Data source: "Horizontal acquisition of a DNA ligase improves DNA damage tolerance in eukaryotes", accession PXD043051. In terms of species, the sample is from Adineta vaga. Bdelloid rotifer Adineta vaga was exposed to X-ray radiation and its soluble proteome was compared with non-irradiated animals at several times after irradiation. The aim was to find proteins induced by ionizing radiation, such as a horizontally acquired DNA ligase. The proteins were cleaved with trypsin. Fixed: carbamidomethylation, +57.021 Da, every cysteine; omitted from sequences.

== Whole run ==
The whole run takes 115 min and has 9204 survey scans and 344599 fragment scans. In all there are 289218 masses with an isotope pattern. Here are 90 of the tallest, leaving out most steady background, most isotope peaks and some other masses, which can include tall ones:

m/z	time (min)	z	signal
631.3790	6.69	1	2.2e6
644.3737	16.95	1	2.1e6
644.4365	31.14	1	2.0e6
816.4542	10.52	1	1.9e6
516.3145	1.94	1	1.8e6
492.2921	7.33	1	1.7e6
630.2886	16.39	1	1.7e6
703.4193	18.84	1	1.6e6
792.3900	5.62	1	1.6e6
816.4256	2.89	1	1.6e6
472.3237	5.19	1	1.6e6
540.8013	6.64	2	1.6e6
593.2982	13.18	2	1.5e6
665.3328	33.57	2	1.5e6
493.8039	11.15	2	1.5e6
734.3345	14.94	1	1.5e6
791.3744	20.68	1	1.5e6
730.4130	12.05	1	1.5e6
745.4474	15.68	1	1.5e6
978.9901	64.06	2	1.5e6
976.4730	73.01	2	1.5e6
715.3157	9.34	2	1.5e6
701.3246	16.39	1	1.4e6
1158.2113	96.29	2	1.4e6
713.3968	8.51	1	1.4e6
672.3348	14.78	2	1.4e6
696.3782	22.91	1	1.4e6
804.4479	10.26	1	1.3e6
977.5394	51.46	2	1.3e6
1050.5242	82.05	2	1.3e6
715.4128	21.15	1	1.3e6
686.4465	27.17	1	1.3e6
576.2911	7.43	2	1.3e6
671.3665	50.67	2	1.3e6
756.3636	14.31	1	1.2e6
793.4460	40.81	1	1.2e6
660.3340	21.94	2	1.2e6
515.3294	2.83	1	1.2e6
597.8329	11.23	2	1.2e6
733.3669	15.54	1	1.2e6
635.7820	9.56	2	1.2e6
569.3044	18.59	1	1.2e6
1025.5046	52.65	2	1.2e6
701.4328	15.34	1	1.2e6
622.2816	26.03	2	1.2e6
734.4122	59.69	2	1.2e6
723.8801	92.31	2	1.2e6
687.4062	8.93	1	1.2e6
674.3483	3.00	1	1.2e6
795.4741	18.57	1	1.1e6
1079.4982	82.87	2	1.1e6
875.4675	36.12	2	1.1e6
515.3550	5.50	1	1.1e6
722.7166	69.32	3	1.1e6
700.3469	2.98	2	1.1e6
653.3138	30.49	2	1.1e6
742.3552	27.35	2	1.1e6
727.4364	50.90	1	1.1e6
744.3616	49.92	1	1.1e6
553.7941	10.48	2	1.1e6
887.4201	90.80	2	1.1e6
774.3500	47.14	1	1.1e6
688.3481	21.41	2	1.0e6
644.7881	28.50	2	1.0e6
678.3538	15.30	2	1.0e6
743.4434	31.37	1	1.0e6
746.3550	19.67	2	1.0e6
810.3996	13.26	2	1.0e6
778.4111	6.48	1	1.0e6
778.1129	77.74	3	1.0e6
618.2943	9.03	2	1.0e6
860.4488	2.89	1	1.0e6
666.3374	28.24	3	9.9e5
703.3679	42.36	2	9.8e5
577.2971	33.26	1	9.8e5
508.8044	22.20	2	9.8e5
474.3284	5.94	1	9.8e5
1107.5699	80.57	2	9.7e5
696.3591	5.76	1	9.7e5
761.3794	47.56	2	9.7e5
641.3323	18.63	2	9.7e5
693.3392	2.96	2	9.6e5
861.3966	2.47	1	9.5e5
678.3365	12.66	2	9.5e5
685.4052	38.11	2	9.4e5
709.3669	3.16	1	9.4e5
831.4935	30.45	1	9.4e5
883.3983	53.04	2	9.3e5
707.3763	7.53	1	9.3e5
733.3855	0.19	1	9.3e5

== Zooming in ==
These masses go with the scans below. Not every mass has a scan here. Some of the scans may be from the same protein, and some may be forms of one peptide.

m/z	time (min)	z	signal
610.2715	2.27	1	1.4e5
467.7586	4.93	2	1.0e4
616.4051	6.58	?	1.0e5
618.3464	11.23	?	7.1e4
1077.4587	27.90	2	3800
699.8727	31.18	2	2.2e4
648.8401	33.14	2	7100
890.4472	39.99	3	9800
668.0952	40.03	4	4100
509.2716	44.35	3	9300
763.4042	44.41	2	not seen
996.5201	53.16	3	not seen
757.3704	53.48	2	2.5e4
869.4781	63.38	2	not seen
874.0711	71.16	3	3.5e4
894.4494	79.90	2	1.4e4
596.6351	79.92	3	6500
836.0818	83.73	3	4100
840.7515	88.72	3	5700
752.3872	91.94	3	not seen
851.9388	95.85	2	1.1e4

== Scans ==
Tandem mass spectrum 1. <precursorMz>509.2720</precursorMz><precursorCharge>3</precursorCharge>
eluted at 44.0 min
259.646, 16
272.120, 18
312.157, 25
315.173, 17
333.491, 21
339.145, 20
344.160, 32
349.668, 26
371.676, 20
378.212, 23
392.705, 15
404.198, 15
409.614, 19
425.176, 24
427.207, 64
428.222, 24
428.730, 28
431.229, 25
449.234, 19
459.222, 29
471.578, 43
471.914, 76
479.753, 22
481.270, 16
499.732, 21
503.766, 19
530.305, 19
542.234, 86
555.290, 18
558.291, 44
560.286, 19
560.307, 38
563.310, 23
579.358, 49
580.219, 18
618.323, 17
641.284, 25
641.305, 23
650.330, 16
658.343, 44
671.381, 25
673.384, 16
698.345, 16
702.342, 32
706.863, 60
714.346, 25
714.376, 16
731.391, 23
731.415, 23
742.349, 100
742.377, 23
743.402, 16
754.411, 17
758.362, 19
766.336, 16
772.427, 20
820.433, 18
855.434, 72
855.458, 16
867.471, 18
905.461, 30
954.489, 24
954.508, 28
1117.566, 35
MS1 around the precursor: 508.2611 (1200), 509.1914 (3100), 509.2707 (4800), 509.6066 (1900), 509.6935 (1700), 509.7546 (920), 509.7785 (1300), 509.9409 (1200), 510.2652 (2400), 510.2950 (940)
Top hit: LPPTYVLTVDHDR (firm)
Source protein: Alpha/beta hydrolase fold-3 domain-containing protein (EDS130_LOCUS27225, A0A814YW76, Adineta ricciae)
Peaks accounted for:
ion	m/z
y6	742.349
y4	542.234
y7	855.434
y3	427.207
y12++	706.863
y11++	658.343
int PPTYV	558.291
y12+++	471.578
y9	1117.566
int PPTY	459.222
y8	954.508
b6	671.381
y7++	428.222
y5	641.305
y6++	371.676
y12-NH3++	698.345

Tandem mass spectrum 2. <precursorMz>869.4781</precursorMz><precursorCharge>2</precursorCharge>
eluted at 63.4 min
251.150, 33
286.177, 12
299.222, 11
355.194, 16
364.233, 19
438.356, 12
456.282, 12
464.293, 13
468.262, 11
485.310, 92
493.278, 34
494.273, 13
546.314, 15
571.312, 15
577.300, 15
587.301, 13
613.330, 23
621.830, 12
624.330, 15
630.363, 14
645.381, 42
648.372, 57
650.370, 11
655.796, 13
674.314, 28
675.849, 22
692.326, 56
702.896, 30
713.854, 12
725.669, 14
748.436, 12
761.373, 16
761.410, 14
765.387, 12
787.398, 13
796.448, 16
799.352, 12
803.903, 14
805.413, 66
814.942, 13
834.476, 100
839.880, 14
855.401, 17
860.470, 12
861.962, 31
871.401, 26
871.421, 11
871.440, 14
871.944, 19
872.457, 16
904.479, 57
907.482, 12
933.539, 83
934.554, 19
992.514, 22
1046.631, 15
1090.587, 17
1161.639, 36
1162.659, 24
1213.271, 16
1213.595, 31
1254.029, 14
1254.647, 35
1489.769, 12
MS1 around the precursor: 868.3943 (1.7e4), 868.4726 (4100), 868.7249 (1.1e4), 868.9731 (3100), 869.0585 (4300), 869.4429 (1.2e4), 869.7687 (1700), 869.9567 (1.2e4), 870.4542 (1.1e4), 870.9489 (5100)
Top hit: FSVDKDLVSVYPAVAK (firm)
Source protein: peptidylprolyl isomerase (EDS130_LOCUS8867, A0A815E3P6, Adineta ricciae)
Peaks accounted for:
ion	m/z
y8	834.476
y5	485.310
y9	933.539
b7	805.413
b8	904.479
y6	648.372
b6	692.326
y12++	645.381
y11	1161.639
y13++	702.896
b6-H2O	674.314
b12++	675.849
b10	1090.587
y10	1046.631
b5	577.300
b7-H2O	787.398
int KDLV	456.282
int VSV	286.177
precursor-H2O++	860.470

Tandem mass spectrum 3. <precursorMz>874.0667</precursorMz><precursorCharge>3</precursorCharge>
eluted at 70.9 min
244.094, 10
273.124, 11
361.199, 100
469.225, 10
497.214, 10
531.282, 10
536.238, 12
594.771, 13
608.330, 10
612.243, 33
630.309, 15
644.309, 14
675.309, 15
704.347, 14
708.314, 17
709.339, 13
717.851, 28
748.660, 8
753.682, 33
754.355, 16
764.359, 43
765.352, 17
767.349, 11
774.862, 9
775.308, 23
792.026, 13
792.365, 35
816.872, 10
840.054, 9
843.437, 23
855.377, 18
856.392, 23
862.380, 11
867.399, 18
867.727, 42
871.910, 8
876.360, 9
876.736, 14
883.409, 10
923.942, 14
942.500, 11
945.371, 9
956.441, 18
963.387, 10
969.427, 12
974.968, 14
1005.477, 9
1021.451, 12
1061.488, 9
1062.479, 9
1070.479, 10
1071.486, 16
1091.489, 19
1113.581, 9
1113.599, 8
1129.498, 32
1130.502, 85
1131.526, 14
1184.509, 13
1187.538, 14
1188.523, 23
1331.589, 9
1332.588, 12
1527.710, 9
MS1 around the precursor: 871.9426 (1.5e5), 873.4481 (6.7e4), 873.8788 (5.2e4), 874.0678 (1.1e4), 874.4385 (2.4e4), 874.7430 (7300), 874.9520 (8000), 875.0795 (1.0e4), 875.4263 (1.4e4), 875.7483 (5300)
Top hit: MLDHDYTSKEVFNTNFMADWR (fair)
Source protein: DNA topoisomerase I (XAT740_LOCUS24261, A0A814WZF7, Adineta ricciae), if the peptide is right
Peaks accounted for:
ion	m/z
y2	361.199
b19++	1130.502
b5	612.243
b6	775.308
y19++	1188.523
b9	1091.489
y12++	765.352
a4	469.225
b8	963.387
b4	497.214
b7	876.360
b8-H2O	945.371
y17++	1062.479

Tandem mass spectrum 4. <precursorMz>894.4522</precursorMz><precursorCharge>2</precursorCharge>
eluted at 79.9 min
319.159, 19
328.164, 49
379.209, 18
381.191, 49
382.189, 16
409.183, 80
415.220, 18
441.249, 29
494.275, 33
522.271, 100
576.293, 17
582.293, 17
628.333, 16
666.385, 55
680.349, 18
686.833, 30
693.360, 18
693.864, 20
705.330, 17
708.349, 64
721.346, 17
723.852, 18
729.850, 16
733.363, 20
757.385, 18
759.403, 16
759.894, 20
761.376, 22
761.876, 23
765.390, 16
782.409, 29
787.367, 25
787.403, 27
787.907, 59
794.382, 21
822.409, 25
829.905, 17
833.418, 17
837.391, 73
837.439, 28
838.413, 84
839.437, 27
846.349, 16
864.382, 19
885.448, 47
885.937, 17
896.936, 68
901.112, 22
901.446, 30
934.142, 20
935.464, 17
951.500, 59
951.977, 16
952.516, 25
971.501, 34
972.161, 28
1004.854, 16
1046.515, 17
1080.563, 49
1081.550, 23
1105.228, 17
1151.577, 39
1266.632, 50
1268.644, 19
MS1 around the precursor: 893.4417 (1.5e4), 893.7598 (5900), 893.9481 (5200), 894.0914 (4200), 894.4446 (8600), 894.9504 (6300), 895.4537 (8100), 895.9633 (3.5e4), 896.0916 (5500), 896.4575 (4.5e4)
Top hit: DIGHVWELGDGTFLTK (good)
Source protein: Cytoplasmic dynein 2 light intermediate chain 1 (VCS650_LOCUS30956, A0A815DKV8, Adineta steineri)
Peaks accounted for:
ion	m/z
b5	522.271
b7	837.391
b6	708.349
y6	666.385
y11	1266.632
y10	1080.563
precursor-H2O++	885.448
a5	494.275
b14-H2O++	761.876
a6	680.349
precursor-NH3++	885.937
b13-H2O++	705.330

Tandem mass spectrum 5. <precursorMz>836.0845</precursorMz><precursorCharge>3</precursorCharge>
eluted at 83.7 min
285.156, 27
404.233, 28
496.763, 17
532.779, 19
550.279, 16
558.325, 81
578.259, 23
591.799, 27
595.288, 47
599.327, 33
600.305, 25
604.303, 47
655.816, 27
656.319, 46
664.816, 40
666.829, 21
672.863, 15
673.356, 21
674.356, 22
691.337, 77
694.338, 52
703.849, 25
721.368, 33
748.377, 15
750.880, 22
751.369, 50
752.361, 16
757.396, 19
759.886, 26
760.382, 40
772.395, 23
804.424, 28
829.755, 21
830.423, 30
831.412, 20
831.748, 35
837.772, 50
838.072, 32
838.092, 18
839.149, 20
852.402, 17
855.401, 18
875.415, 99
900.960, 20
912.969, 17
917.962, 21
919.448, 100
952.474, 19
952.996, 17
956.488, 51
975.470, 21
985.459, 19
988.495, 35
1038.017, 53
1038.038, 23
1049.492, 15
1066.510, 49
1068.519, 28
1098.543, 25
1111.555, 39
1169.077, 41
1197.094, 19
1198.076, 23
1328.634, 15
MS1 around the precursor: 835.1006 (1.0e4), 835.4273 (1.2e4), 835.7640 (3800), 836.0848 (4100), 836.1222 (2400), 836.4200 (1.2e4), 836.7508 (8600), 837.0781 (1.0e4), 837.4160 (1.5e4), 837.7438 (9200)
Top hit: none found

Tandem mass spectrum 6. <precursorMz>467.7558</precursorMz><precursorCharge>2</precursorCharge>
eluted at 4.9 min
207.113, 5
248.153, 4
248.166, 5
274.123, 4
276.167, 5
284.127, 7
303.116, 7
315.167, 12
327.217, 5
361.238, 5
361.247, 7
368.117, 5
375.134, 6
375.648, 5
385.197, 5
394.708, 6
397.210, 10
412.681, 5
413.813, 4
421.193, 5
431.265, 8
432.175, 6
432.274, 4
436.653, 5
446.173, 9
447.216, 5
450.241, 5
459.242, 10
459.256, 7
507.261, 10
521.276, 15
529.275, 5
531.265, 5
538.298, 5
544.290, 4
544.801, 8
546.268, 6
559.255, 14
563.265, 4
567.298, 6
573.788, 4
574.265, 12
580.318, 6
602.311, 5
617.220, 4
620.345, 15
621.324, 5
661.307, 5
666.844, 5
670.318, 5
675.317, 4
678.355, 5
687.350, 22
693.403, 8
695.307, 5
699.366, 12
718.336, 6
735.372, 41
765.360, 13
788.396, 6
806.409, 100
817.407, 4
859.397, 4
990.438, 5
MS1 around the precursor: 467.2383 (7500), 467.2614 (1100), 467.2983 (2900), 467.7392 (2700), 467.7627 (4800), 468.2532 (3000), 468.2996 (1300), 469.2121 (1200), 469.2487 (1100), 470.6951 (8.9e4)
Top hit: KADVCLTK (firm)
Source protein: Uncharacterized protein (XAT740_LOCUS26193, A0A814ZTJ1, Adineta ricciae)
Peaks accounted for:
ion	m/z
y7	806.409
y6	735.372
b6	687.350
y4	521.276
y5	620.345
b5	574.265
b3	315.167
precursor-NH3++	459.242
b4-NH3	397.210
int ADVC	446.173
y3	361.247
a5	546.268
b7	788.396
int DVC	375.134
b6-NH3	670.318
int CL	274.123

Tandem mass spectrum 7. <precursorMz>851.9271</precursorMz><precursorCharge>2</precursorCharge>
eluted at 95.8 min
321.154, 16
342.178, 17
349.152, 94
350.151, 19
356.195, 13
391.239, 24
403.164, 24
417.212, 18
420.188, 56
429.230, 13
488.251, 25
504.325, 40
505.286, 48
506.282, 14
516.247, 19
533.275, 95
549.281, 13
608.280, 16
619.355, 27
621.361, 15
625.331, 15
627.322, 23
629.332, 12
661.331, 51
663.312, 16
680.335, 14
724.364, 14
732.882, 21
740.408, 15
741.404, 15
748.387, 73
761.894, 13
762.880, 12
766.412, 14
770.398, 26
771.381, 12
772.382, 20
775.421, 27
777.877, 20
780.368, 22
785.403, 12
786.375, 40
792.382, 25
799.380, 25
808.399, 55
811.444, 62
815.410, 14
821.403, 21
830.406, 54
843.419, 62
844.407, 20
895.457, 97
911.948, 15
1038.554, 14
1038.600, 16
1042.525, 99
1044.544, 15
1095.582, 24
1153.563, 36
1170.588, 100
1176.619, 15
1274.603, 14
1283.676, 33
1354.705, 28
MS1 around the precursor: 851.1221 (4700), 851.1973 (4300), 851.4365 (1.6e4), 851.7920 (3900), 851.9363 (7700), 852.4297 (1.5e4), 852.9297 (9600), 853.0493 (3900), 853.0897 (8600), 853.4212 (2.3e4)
Top hit: YGQALQFFEDLMLK (firm)
Source protein: peptidylprolyl isomerase (EDS130_LOCUS8867, A0A815E3P6, Adineta ricciae)
Peaks accounted for:
ion	m/z
y9	1170.588
y8	1042.525
y7	895.457
b5	533.275
b3	349.152
y6	748.387
precursor-NH3++	843.419
b4	420.188
b7	808.399
b6	661.331
y4	504.325
y9-NH3	1153.563
y10	1283.676
y11	1354.705
y5	619.355
y13++	770.398
y3	391.239
b4-NH3	403.164
y12-H2O++	732.882
b5-NH3	516.247
a3	321.154
y13-NH3++	761.894

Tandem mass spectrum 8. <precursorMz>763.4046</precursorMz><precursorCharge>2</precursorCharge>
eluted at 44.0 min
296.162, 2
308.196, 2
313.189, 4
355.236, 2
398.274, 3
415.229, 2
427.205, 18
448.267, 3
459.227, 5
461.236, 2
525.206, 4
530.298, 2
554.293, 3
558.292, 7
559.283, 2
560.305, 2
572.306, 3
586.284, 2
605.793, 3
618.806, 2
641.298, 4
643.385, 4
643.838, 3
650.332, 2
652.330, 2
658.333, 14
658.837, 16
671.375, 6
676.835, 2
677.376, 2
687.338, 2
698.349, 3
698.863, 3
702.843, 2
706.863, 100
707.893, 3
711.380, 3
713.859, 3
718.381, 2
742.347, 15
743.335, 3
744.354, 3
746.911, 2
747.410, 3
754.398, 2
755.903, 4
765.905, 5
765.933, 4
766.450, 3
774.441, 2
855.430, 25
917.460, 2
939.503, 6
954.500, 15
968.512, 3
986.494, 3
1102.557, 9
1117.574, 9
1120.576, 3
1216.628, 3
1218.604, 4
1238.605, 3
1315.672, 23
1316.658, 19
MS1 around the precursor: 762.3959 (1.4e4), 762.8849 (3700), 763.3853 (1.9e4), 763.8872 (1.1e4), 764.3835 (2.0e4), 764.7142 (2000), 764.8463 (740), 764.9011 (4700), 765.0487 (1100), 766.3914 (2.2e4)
Same neutral mass as scan 1, at another charge and at about the same time. Shared peaks include scan 1's b6, y3, y5, y6, y7, y8, y11++ and y12++.
Top hit: LPPTYVLTVDHDR (firm)
Source protein: Alpha/beta hydrolase fold-3 domain-containing protein (EDS130_LOCUS27225, A0A814YW76, Adineta ricciae)
Peaks accounted for:
ion	m/z
y12++	706.863
y7	855.430
y11	1315.672
y3	427.205
y11++ isotope	658.837
y8	954.500
y6	742.347
y11++	658.333
int PPTYV	558.292
b6	671.375
int PPTY	459.227
y10	1218.604
y5	641.298
y4-NH3	525.206
y12-NH3++	698.349
b5	572.306
b7-H2O	766.450
b5-H2O	554.293
int PTYV	461.236
y9++	559.283
int PPT	296.162
b3	308.196
precursor-H2O++	754.398

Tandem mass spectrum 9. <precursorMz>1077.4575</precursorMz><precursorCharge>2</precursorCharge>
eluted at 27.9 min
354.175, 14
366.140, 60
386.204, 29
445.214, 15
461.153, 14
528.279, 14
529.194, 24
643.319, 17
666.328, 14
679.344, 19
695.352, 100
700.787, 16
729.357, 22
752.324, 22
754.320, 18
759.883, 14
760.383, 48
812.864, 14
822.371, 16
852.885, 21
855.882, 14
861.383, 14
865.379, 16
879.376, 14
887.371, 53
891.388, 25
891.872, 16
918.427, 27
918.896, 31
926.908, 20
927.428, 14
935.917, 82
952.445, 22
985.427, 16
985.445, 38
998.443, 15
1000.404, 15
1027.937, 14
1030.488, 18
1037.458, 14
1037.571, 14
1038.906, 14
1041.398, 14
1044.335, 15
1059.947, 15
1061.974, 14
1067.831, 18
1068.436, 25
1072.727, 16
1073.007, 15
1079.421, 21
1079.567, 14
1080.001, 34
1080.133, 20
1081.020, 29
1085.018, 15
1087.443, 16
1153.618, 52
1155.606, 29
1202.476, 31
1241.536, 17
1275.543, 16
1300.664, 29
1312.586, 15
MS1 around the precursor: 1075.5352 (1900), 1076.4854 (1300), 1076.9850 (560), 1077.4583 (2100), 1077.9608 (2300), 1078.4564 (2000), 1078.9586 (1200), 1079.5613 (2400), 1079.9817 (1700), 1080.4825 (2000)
Top hit: VGNEKDEDEADTVGCCSLR (tentative)
Source protein: DNA topoisomerase I (XAT740_LOCUS24261, A0A814WZF7, Adineta ricciae), if the peptide is right
Peaks accounted for:
ion	m/z
b8	887.371
b11	1202.476
precursor-H2O++	1068.436
y8	952.445
y6	752.324
b10	1087.443
b5	528.279
y18++	1027.937

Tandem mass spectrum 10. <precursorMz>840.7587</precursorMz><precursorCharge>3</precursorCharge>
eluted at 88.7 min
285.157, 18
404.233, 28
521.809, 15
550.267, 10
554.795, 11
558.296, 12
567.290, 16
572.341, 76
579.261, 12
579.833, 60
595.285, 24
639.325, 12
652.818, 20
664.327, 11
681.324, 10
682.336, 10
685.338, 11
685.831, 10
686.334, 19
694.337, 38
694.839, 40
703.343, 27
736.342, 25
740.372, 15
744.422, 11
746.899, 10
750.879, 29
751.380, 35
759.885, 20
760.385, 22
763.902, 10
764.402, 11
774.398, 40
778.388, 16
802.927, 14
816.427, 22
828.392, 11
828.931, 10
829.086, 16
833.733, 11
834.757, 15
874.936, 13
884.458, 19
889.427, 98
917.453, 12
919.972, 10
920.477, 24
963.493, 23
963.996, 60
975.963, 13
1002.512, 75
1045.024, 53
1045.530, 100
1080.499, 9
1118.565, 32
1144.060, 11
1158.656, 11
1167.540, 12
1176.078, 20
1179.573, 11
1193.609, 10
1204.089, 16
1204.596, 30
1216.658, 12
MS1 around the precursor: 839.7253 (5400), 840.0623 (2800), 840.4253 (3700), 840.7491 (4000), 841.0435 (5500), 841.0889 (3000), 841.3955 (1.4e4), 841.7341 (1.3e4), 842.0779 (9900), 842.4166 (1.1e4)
Top hit: unknown

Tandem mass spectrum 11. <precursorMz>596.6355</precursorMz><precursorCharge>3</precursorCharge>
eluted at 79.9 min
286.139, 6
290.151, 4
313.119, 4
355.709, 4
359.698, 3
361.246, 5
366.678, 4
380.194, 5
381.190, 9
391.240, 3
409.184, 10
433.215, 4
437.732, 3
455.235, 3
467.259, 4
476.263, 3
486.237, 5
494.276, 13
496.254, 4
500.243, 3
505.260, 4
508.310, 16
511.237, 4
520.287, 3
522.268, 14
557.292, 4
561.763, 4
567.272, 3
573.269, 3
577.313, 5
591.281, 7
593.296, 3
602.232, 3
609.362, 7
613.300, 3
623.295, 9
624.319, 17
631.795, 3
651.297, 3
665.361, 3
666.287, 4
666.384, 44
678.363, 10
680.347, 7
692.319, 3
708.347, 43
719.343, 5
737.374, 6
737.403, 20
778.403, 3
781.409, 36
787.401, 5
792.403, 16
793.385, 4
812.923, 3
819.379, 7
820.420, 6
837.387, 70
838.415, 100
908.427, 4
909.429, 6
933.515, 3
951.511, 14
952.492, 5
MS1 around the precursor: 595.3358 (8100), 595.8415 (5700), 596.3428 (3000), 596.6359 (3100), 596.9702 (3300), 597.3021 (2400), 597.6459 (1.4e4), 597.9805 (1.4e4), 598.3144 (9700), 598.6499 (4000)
Same neutral mass as scan 4, in a different charge state and at about the same time. Recurring here: that scan's b5, b6, b7 and y6.
Top hit: DIGHVWELGDGTFLTK (firm)
Source protein: Cytoplasmic dynein 2 light intermediate chain 1 (VCS650_LOCUS30956, A0A815DKV8, Adineta steineri)
Peaks accounted for:
ion	m/z
b7	837.387
y6	666.384
b6	708.347
y7	781.409
y4	508.310
b5	522.268
y9	951.511
a5	494.276
b7-H2O	819.379
a6	680.347
y5	609.362
y8-H2O	820.420
b3	286.139
y3	361.246
int WELG	486.237
y9-H2O++	467.259
b10++	561.763
y9++	476.263
y9-H2O	933.515
b12-H2O++	631.795

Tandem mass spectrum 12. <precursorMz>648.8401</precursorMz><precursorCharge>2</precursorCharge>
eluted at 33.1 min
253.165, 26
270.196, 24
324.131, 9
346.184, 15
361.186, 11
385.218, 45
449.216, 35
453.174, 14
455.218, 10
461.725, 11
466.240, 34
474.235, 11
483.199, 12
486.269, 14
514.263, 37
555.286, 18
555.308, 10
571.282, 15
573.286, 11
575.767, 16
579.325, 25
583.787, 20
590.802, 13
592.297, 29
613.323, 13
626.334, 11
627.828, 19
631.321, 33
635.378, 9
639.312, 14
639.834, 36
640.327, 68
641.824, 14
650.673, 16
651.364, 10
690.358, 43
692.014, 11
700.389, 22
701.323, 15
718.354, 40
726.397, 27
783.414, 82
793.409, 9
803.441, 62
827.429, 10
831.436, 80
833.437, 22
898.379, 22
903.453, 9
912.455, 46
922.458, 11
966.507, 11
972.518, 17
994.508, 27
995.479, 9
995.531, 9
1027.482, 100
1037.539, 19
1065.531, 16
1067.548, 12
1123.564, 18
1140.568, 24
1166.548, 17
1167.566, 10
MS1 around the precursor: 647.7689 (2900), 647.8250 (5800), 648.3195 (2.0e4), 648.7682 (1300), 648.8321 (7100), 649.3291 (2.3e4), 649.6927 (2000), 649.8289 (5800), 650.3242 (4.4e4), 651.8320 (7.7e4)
Top hit: LRDEGFIYAGR (firm)
Source protein: Alpha/beta hydrolase fold-3 domain-containing protein (EDS130_LOCUS27225, A0A814YW76, Adineta ricciae)
Peaks accounted for:
ion	m/z
y9	1027.482
y7	783.414
b7	831.436
precursor-NH3++	640.327
a7	803.441
y8	912.455
b3	385.218
a6	690.358
b6	718.354
b4	514.263
precursor-H2O++	639.834
y4-NH3	449.216
y4	466.240
y10++	592.297
b8	994.508
y6	726.397
b2-NH3	253.165
y5	579.325
b2	270.196
y10-NH3++	583.787
a9	1037.539
y10-NH3	1166.548
b9	1065.531
b5	571.282
b6-NH3	701.323
a4	486.269
a8	966.507

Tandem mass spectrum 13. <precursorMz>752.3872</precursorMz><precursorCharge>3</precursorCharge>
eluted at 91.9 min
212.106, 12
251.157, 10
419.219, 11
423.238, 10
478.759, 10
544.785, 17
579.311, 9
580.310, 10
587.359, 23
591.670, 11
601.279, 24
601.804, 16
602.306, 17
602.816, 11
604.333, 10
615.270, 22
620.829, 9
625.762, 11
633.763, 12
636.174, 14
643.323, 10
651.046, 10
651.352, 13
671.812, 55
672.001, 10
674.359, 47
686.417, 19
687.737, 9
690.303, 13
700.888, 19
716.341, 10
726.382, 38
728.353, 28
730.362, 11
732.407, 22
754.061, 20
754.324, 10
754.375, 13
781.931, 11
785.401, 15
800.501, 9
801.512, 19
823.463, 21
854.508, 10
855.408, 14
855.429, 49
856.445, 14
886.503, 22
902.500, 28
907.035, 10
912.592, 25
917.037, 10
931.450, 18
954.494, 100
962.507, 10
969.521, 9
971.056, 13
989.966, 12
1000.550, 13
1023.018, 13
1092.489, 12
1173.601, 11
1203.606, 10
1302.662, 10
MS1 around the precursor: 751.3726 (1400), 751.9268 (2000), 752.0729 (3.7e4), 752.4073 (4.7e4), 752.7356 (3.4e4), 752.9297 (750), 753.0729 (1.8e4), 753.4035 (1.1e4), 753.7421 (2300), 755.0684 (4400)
Top hit: LFDKIDGIGENVVEFDFLGK (good)
Source protein: DNA topoisomerase I (XAT740_LOCUS24261, A0A814WZF7, Adineta ricciae)
Peaks accounted for:
ion	m/z
y8	954.494
y7	855.429
y6	726.382
b8	902.500
b6	732.407
b13++	700.888
b10++	544.785
b11++ isotope	602.306
b11++	601.804
b12++	651.352
y7-H2O++	419.219
y5	579.311

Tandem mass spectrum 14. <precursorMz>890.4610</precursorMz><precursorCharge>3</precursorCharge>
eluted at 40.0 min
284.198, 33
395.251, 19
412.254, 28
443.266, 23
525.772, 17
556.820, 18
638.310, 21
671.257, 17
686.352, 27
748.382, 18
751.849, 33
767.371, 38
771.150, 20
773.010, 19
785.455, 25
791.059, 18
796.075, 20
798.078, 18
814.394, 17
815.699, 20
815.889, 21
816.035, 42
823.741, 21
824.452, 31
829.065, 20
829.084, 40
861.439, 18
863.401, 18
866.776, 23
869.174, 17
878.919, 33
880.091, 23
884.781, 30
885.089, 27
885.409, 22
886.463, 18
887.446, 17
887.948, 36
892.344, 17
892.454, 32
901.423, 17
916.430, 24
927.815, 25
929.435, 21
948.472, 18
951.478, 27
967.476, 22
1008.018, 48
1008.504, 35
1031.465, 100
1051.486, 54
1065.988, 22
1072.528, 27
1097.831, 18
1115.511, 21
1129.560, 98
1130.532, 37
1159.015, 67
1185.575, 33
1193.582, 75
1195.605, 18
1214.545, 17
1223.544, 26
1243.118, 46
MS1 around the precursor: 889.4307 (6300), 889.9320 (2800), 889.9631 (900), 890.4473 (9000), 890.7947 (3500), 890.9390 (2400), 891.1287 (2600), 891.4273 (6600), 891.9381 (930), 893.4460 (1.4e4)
Top hit: ALVQNELQQLHQAEQDKYKEEK (good)
Source protein: peptidylprolyl isomerase (EDS130_LOCUS8867, A0A815E3P6, Adineta ricciae)
Peaks accounted for:
ion	m/z
y18++	1129.560
y19++	1193.582
y16++	1008.018
y20++	1243.118
y20+++	829.084
b3	284.198
y14-NH3++	878.919
y6	824.452
precursor-NH3+++	884.781
b4	412.254
y17++	1072.528
y15++	951.478
y21+++	866.776
b6-NH3	638.310
y13-H2O++	814.394
y14++	887.446

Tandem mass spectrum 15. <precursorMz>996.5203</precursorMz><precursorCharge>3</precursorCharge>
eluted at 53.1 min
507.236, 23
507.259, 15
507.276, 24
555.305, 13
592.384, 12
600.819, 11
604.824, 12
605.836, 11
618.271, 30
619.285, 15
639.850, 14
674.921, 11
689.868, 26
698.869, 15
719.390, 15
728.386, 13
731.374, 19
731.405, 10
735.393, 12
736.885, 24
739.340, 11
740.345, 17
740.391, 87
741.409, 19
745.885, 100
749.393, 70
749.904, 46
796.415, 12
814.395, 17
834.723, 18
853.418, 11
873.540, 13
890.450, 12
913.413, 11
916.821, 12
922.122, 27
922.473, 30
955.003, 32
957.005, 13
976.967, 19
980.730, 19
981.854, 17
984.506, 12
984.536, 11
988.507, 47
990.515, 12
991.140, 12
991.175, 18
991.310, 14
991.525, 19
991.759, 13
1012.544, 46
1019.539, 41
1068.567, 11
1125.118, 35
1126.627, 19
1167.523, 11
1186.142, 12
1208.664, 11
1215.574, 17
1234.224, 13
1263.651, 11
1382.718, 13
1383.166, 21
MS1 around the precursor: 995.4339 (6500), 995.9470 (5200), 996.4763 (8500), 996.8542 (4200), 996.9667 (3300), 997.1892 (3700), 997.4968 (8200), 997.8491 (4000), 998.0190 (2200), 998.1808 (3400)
Top hit: no peptide assigned

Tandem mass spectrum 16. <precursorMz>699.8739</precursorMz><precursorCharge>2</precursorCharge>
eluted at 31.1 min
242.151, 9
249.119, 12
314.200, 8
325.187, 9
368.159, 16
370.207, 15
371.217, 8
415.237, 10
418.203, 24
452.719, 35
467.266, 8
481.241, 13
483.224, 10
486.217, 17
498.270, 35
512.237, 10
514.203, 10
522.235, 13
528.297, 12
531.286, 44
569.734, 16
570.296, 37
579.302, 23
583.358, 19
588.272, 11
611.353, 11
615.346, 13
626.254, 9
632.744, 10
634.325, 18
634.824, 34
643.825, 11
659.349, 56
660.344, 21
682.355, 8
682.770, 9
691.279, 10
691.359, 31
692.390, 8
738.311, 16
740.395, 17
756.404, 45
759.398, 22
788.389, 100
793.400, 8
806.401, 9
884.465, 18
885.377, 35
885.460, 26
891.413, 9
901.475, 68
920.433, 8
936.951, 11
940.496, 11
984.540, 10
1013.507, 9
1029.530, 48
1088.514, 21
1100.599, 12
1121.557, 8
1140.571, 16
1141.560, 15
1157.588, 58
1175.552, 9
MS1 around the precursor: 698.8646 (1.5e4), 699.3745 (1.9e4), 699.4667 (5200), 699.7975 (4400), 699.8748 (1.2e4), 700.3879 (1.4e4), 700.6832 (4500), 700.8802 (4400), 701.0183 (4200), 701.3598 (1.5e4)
Top hit: LQQQIEQLQDR (firm)
Source protein: Uncharacterized protein (XAT740_LOCUS26193, A0A814ZTJ1, Adineta ricciae)
Peaks accounted for:
ion	m/z
y6	788.389
y7	901.475
y9	1157.588
y5	659.349
y8	1029.530
y4	531.286
y9-H2O++	570.296
b4	498.270
y10-NH3++	634.824
precursor-NH3++	691.359
y3	418.203
y9++	579.302
a5	583.358
y10-H2O++	634.325
y7-NH3	884.465
b6	740.395
y9-NH3	1140.571
b3	370.207
b4-NH3	481.241
b5	611.353
b2	242.151
Likely co-fragmented peptide: FNDHFSEDMTR [z=2] - b4 514.203, y4 522.235, y6 738.311, y7 885.377

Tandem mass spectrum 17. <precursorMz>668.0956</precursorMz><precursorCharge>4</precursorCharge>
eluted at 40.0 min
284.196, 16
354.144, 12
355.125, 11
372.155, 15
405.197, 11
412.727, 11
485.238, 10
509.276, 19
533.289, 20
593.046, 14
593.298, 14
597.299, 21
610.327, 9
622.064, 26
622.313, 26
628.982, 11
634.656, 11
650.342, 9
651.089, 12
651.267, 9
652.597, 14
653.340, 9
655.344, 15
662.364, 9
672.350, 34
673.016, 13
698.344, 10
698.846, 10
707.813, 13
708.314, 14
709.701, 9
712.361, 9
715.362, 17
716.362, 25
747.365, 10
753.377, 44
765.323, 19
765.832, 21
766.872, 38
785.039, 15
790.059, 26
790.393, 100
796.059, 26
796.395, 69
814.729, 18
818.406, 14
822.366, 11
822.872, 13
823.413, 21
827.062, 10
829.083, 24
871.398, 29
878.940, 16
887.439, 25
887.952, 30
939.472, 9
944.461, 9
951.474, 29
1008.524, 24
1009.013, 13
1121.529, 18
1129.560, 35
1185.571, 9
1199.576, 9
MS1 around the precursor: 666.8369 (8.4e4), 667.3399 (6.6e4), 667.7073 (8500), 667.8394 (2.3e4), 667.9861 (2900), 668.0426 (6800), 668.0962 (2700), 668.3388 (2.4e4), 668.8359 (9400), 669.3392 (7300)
Same neutral mass as scan 14, at another charge and at about the same time. The peaks in common include scan 14's b3, y14++, y15++, y18++ and y20+++.
Top hit: ALVQNELQQLHQAEQDKYKEEK (firm)
Source protein: peptidylprolyl isomerase (EDS130_LOCUS8867, A0A815E3P6, Adineta ricciae)
Peaks accounted for:
ion	m/z
y19+++ isotope	796.395
y18+++	753.377
y12++	766.872
y18++	1129.560
y16+++	672.350
y15++	951.474
y20++++	622.064
y19+++	796.059
y20++++ isotope	622.313
y14++	887.439
y20+++	829.083
y19++++	597.299
y13++	823.413
y4	533.289
b5-NH3	509.276
y17+++	715.362
b3	284.196
y14-NH3++	878.940
b6	655.344
y3	405.197
y6++	412.727
y15+++	634.656
y11++ isotope	698.846
y11++	698.344
int QNEL	485.238
y7	939.472

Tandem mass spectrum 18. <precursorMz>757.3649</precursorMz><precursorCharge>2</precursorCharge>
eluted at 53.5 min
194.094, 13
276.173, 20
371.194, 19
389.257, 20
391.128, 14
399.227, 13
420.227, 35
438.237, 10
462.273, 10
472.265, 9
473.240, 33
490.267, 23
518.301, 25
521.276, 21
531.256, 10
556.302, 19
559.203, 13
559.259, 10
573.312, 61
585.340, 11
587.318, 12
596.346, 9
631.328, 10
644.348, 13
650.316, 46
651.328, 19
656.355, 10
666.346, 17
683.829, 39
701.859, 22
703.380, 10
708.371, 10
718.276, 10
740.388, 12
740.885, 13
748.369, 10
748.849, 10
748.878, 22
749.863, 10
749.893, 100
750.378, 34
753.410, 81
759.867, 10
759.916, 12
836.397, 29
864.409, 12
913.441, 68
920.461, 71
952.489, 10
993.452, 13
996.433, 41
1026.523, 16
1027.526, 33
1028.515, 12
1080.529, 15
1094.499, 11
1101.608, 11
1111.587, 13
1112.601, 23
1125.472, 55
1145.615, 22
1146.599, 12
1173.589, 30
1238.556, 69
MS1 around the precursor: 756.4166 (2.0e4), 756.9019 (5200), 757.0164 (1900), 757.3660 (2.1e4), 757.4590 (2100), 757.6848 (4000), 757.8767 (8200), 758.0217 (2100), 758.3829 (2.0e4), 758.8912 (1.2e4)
Top hit: FKLECWETCLK (firm)
Source protein: peptidylprolyl isomerase (EDS130_LOCUS8867, A0A815E3P6, Adineta ricciae)
Peaks accounted for:
ion	m/z
y9	1238.556
y8	1125.472
y5	650.316
y7	996.433
y10++	683.829
y3	420.227
y6	836.397
b4	518.301
y4	521.276
b2	276.173
b3	389.257
int ETC	391.128
b7	993.452
b6	864.409
b8	1094.499
int KLEC	531.256
precursor-NH3++	748.849

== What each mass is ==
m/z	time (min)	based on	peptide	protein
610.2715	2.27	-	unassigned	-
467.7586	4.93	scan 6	KADVCLTK	Uncharacterized protein (A0A814ZTJ1)
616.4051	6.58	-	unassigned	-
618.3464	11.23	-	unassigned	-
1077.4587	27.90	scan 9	VGNEKDEDEADTVGCCSLR (only a guess)	DNA topoisomerase I (A0A814WZF7), if the peptide is right
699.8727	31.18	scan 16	LQQQIEQLQDR	Uncharacterized protein (A0A814ZTJ1)
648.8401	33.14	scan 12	LRDEGFIYAGR	Alpha/beta hydrolase fold-3 domain-containing protein (A0A814YW76)
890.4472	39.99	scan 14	ALVQNELQQLHQAEQDKYKEEK	peptidylprolyl isomerase (A0A815E3P6)
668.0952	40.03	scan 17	ALVQNELQQLHQAEQDKYKEEK	peptidylprolyl isomerase (A0A815E3P6)
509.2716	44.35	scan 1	LPPTYVLTVDHDR	Alpha/beta hydrolase fold-3 domain-containing protein (A0A814YW76)
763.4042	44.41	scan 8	LPPTYVLTVDHDR	Alpha/beta hydrolase fold-3 domain-containing protein (A0A814YW76)
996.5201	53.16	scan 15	unassigned	-
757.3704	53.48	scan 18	FKLECWETCLK	peptidylprolyl isomerase (A0A815E3P6)
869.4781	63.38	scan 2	FSVDKDLVSVYPAVAK	peptidylprolyl isomerase (A0A815E3P6)
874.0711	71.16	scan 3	MLDHDYTSKEVFNTNFMADWR (uncertain)	DNA topoisomerase I (A0A814WZF7), if the peptide is right
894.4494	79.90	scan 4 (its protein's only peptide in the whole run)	DIGHVWELGDGTFLTK	Cytoplasmic dynein 2 light intermediate chain 1 (A0A815DKV8) (rests on one peptide)
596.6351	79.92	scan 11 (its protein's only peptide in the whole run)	DIGHVWELGDGTFLTK	Cytoplasmic dynein 2 light intermediate chain 1 (A0A815DKV8) (rests on one peptide)
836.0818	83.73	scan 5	unassigned	-
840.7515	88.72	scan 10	unassigned	-
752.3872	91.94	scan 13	LFDKIDGIGENVVEFDFLGK	DNA topoisomerase I (A0A814WZF7)
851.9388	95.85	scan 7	YGQALQFFEDLMLK	peptidylprolyl isomerase (A0A815E3P6)

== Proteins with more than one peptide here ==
- Scans 1, 8 and 12: 2 peptides of Alpha/beta hydrolase fold-3 domain-containing protein (EDS130_LOCUS27225, A0A814YW76, Adineta ricciae). These scans cover residues 355-378 of its 426 residues.
- Scans 2, 7, 14, 17 and 18: 4 peptides of peptidylprolyl isomerase (EDS130_LOCUS8867, A0A815E3P6, Adineta ricciae). These scans cover residues 65-75, 85-100, 204-217 and 305-326 of its 335 residues.
- Scans 6 and 16: 2 peptides of Uncharacterized protein (XAT740_LOCUS26193, A0A814ZTJ1, Adineta ricciae). These scans cover residues 1301-1311 and 1375-1382 of its 1405 residues.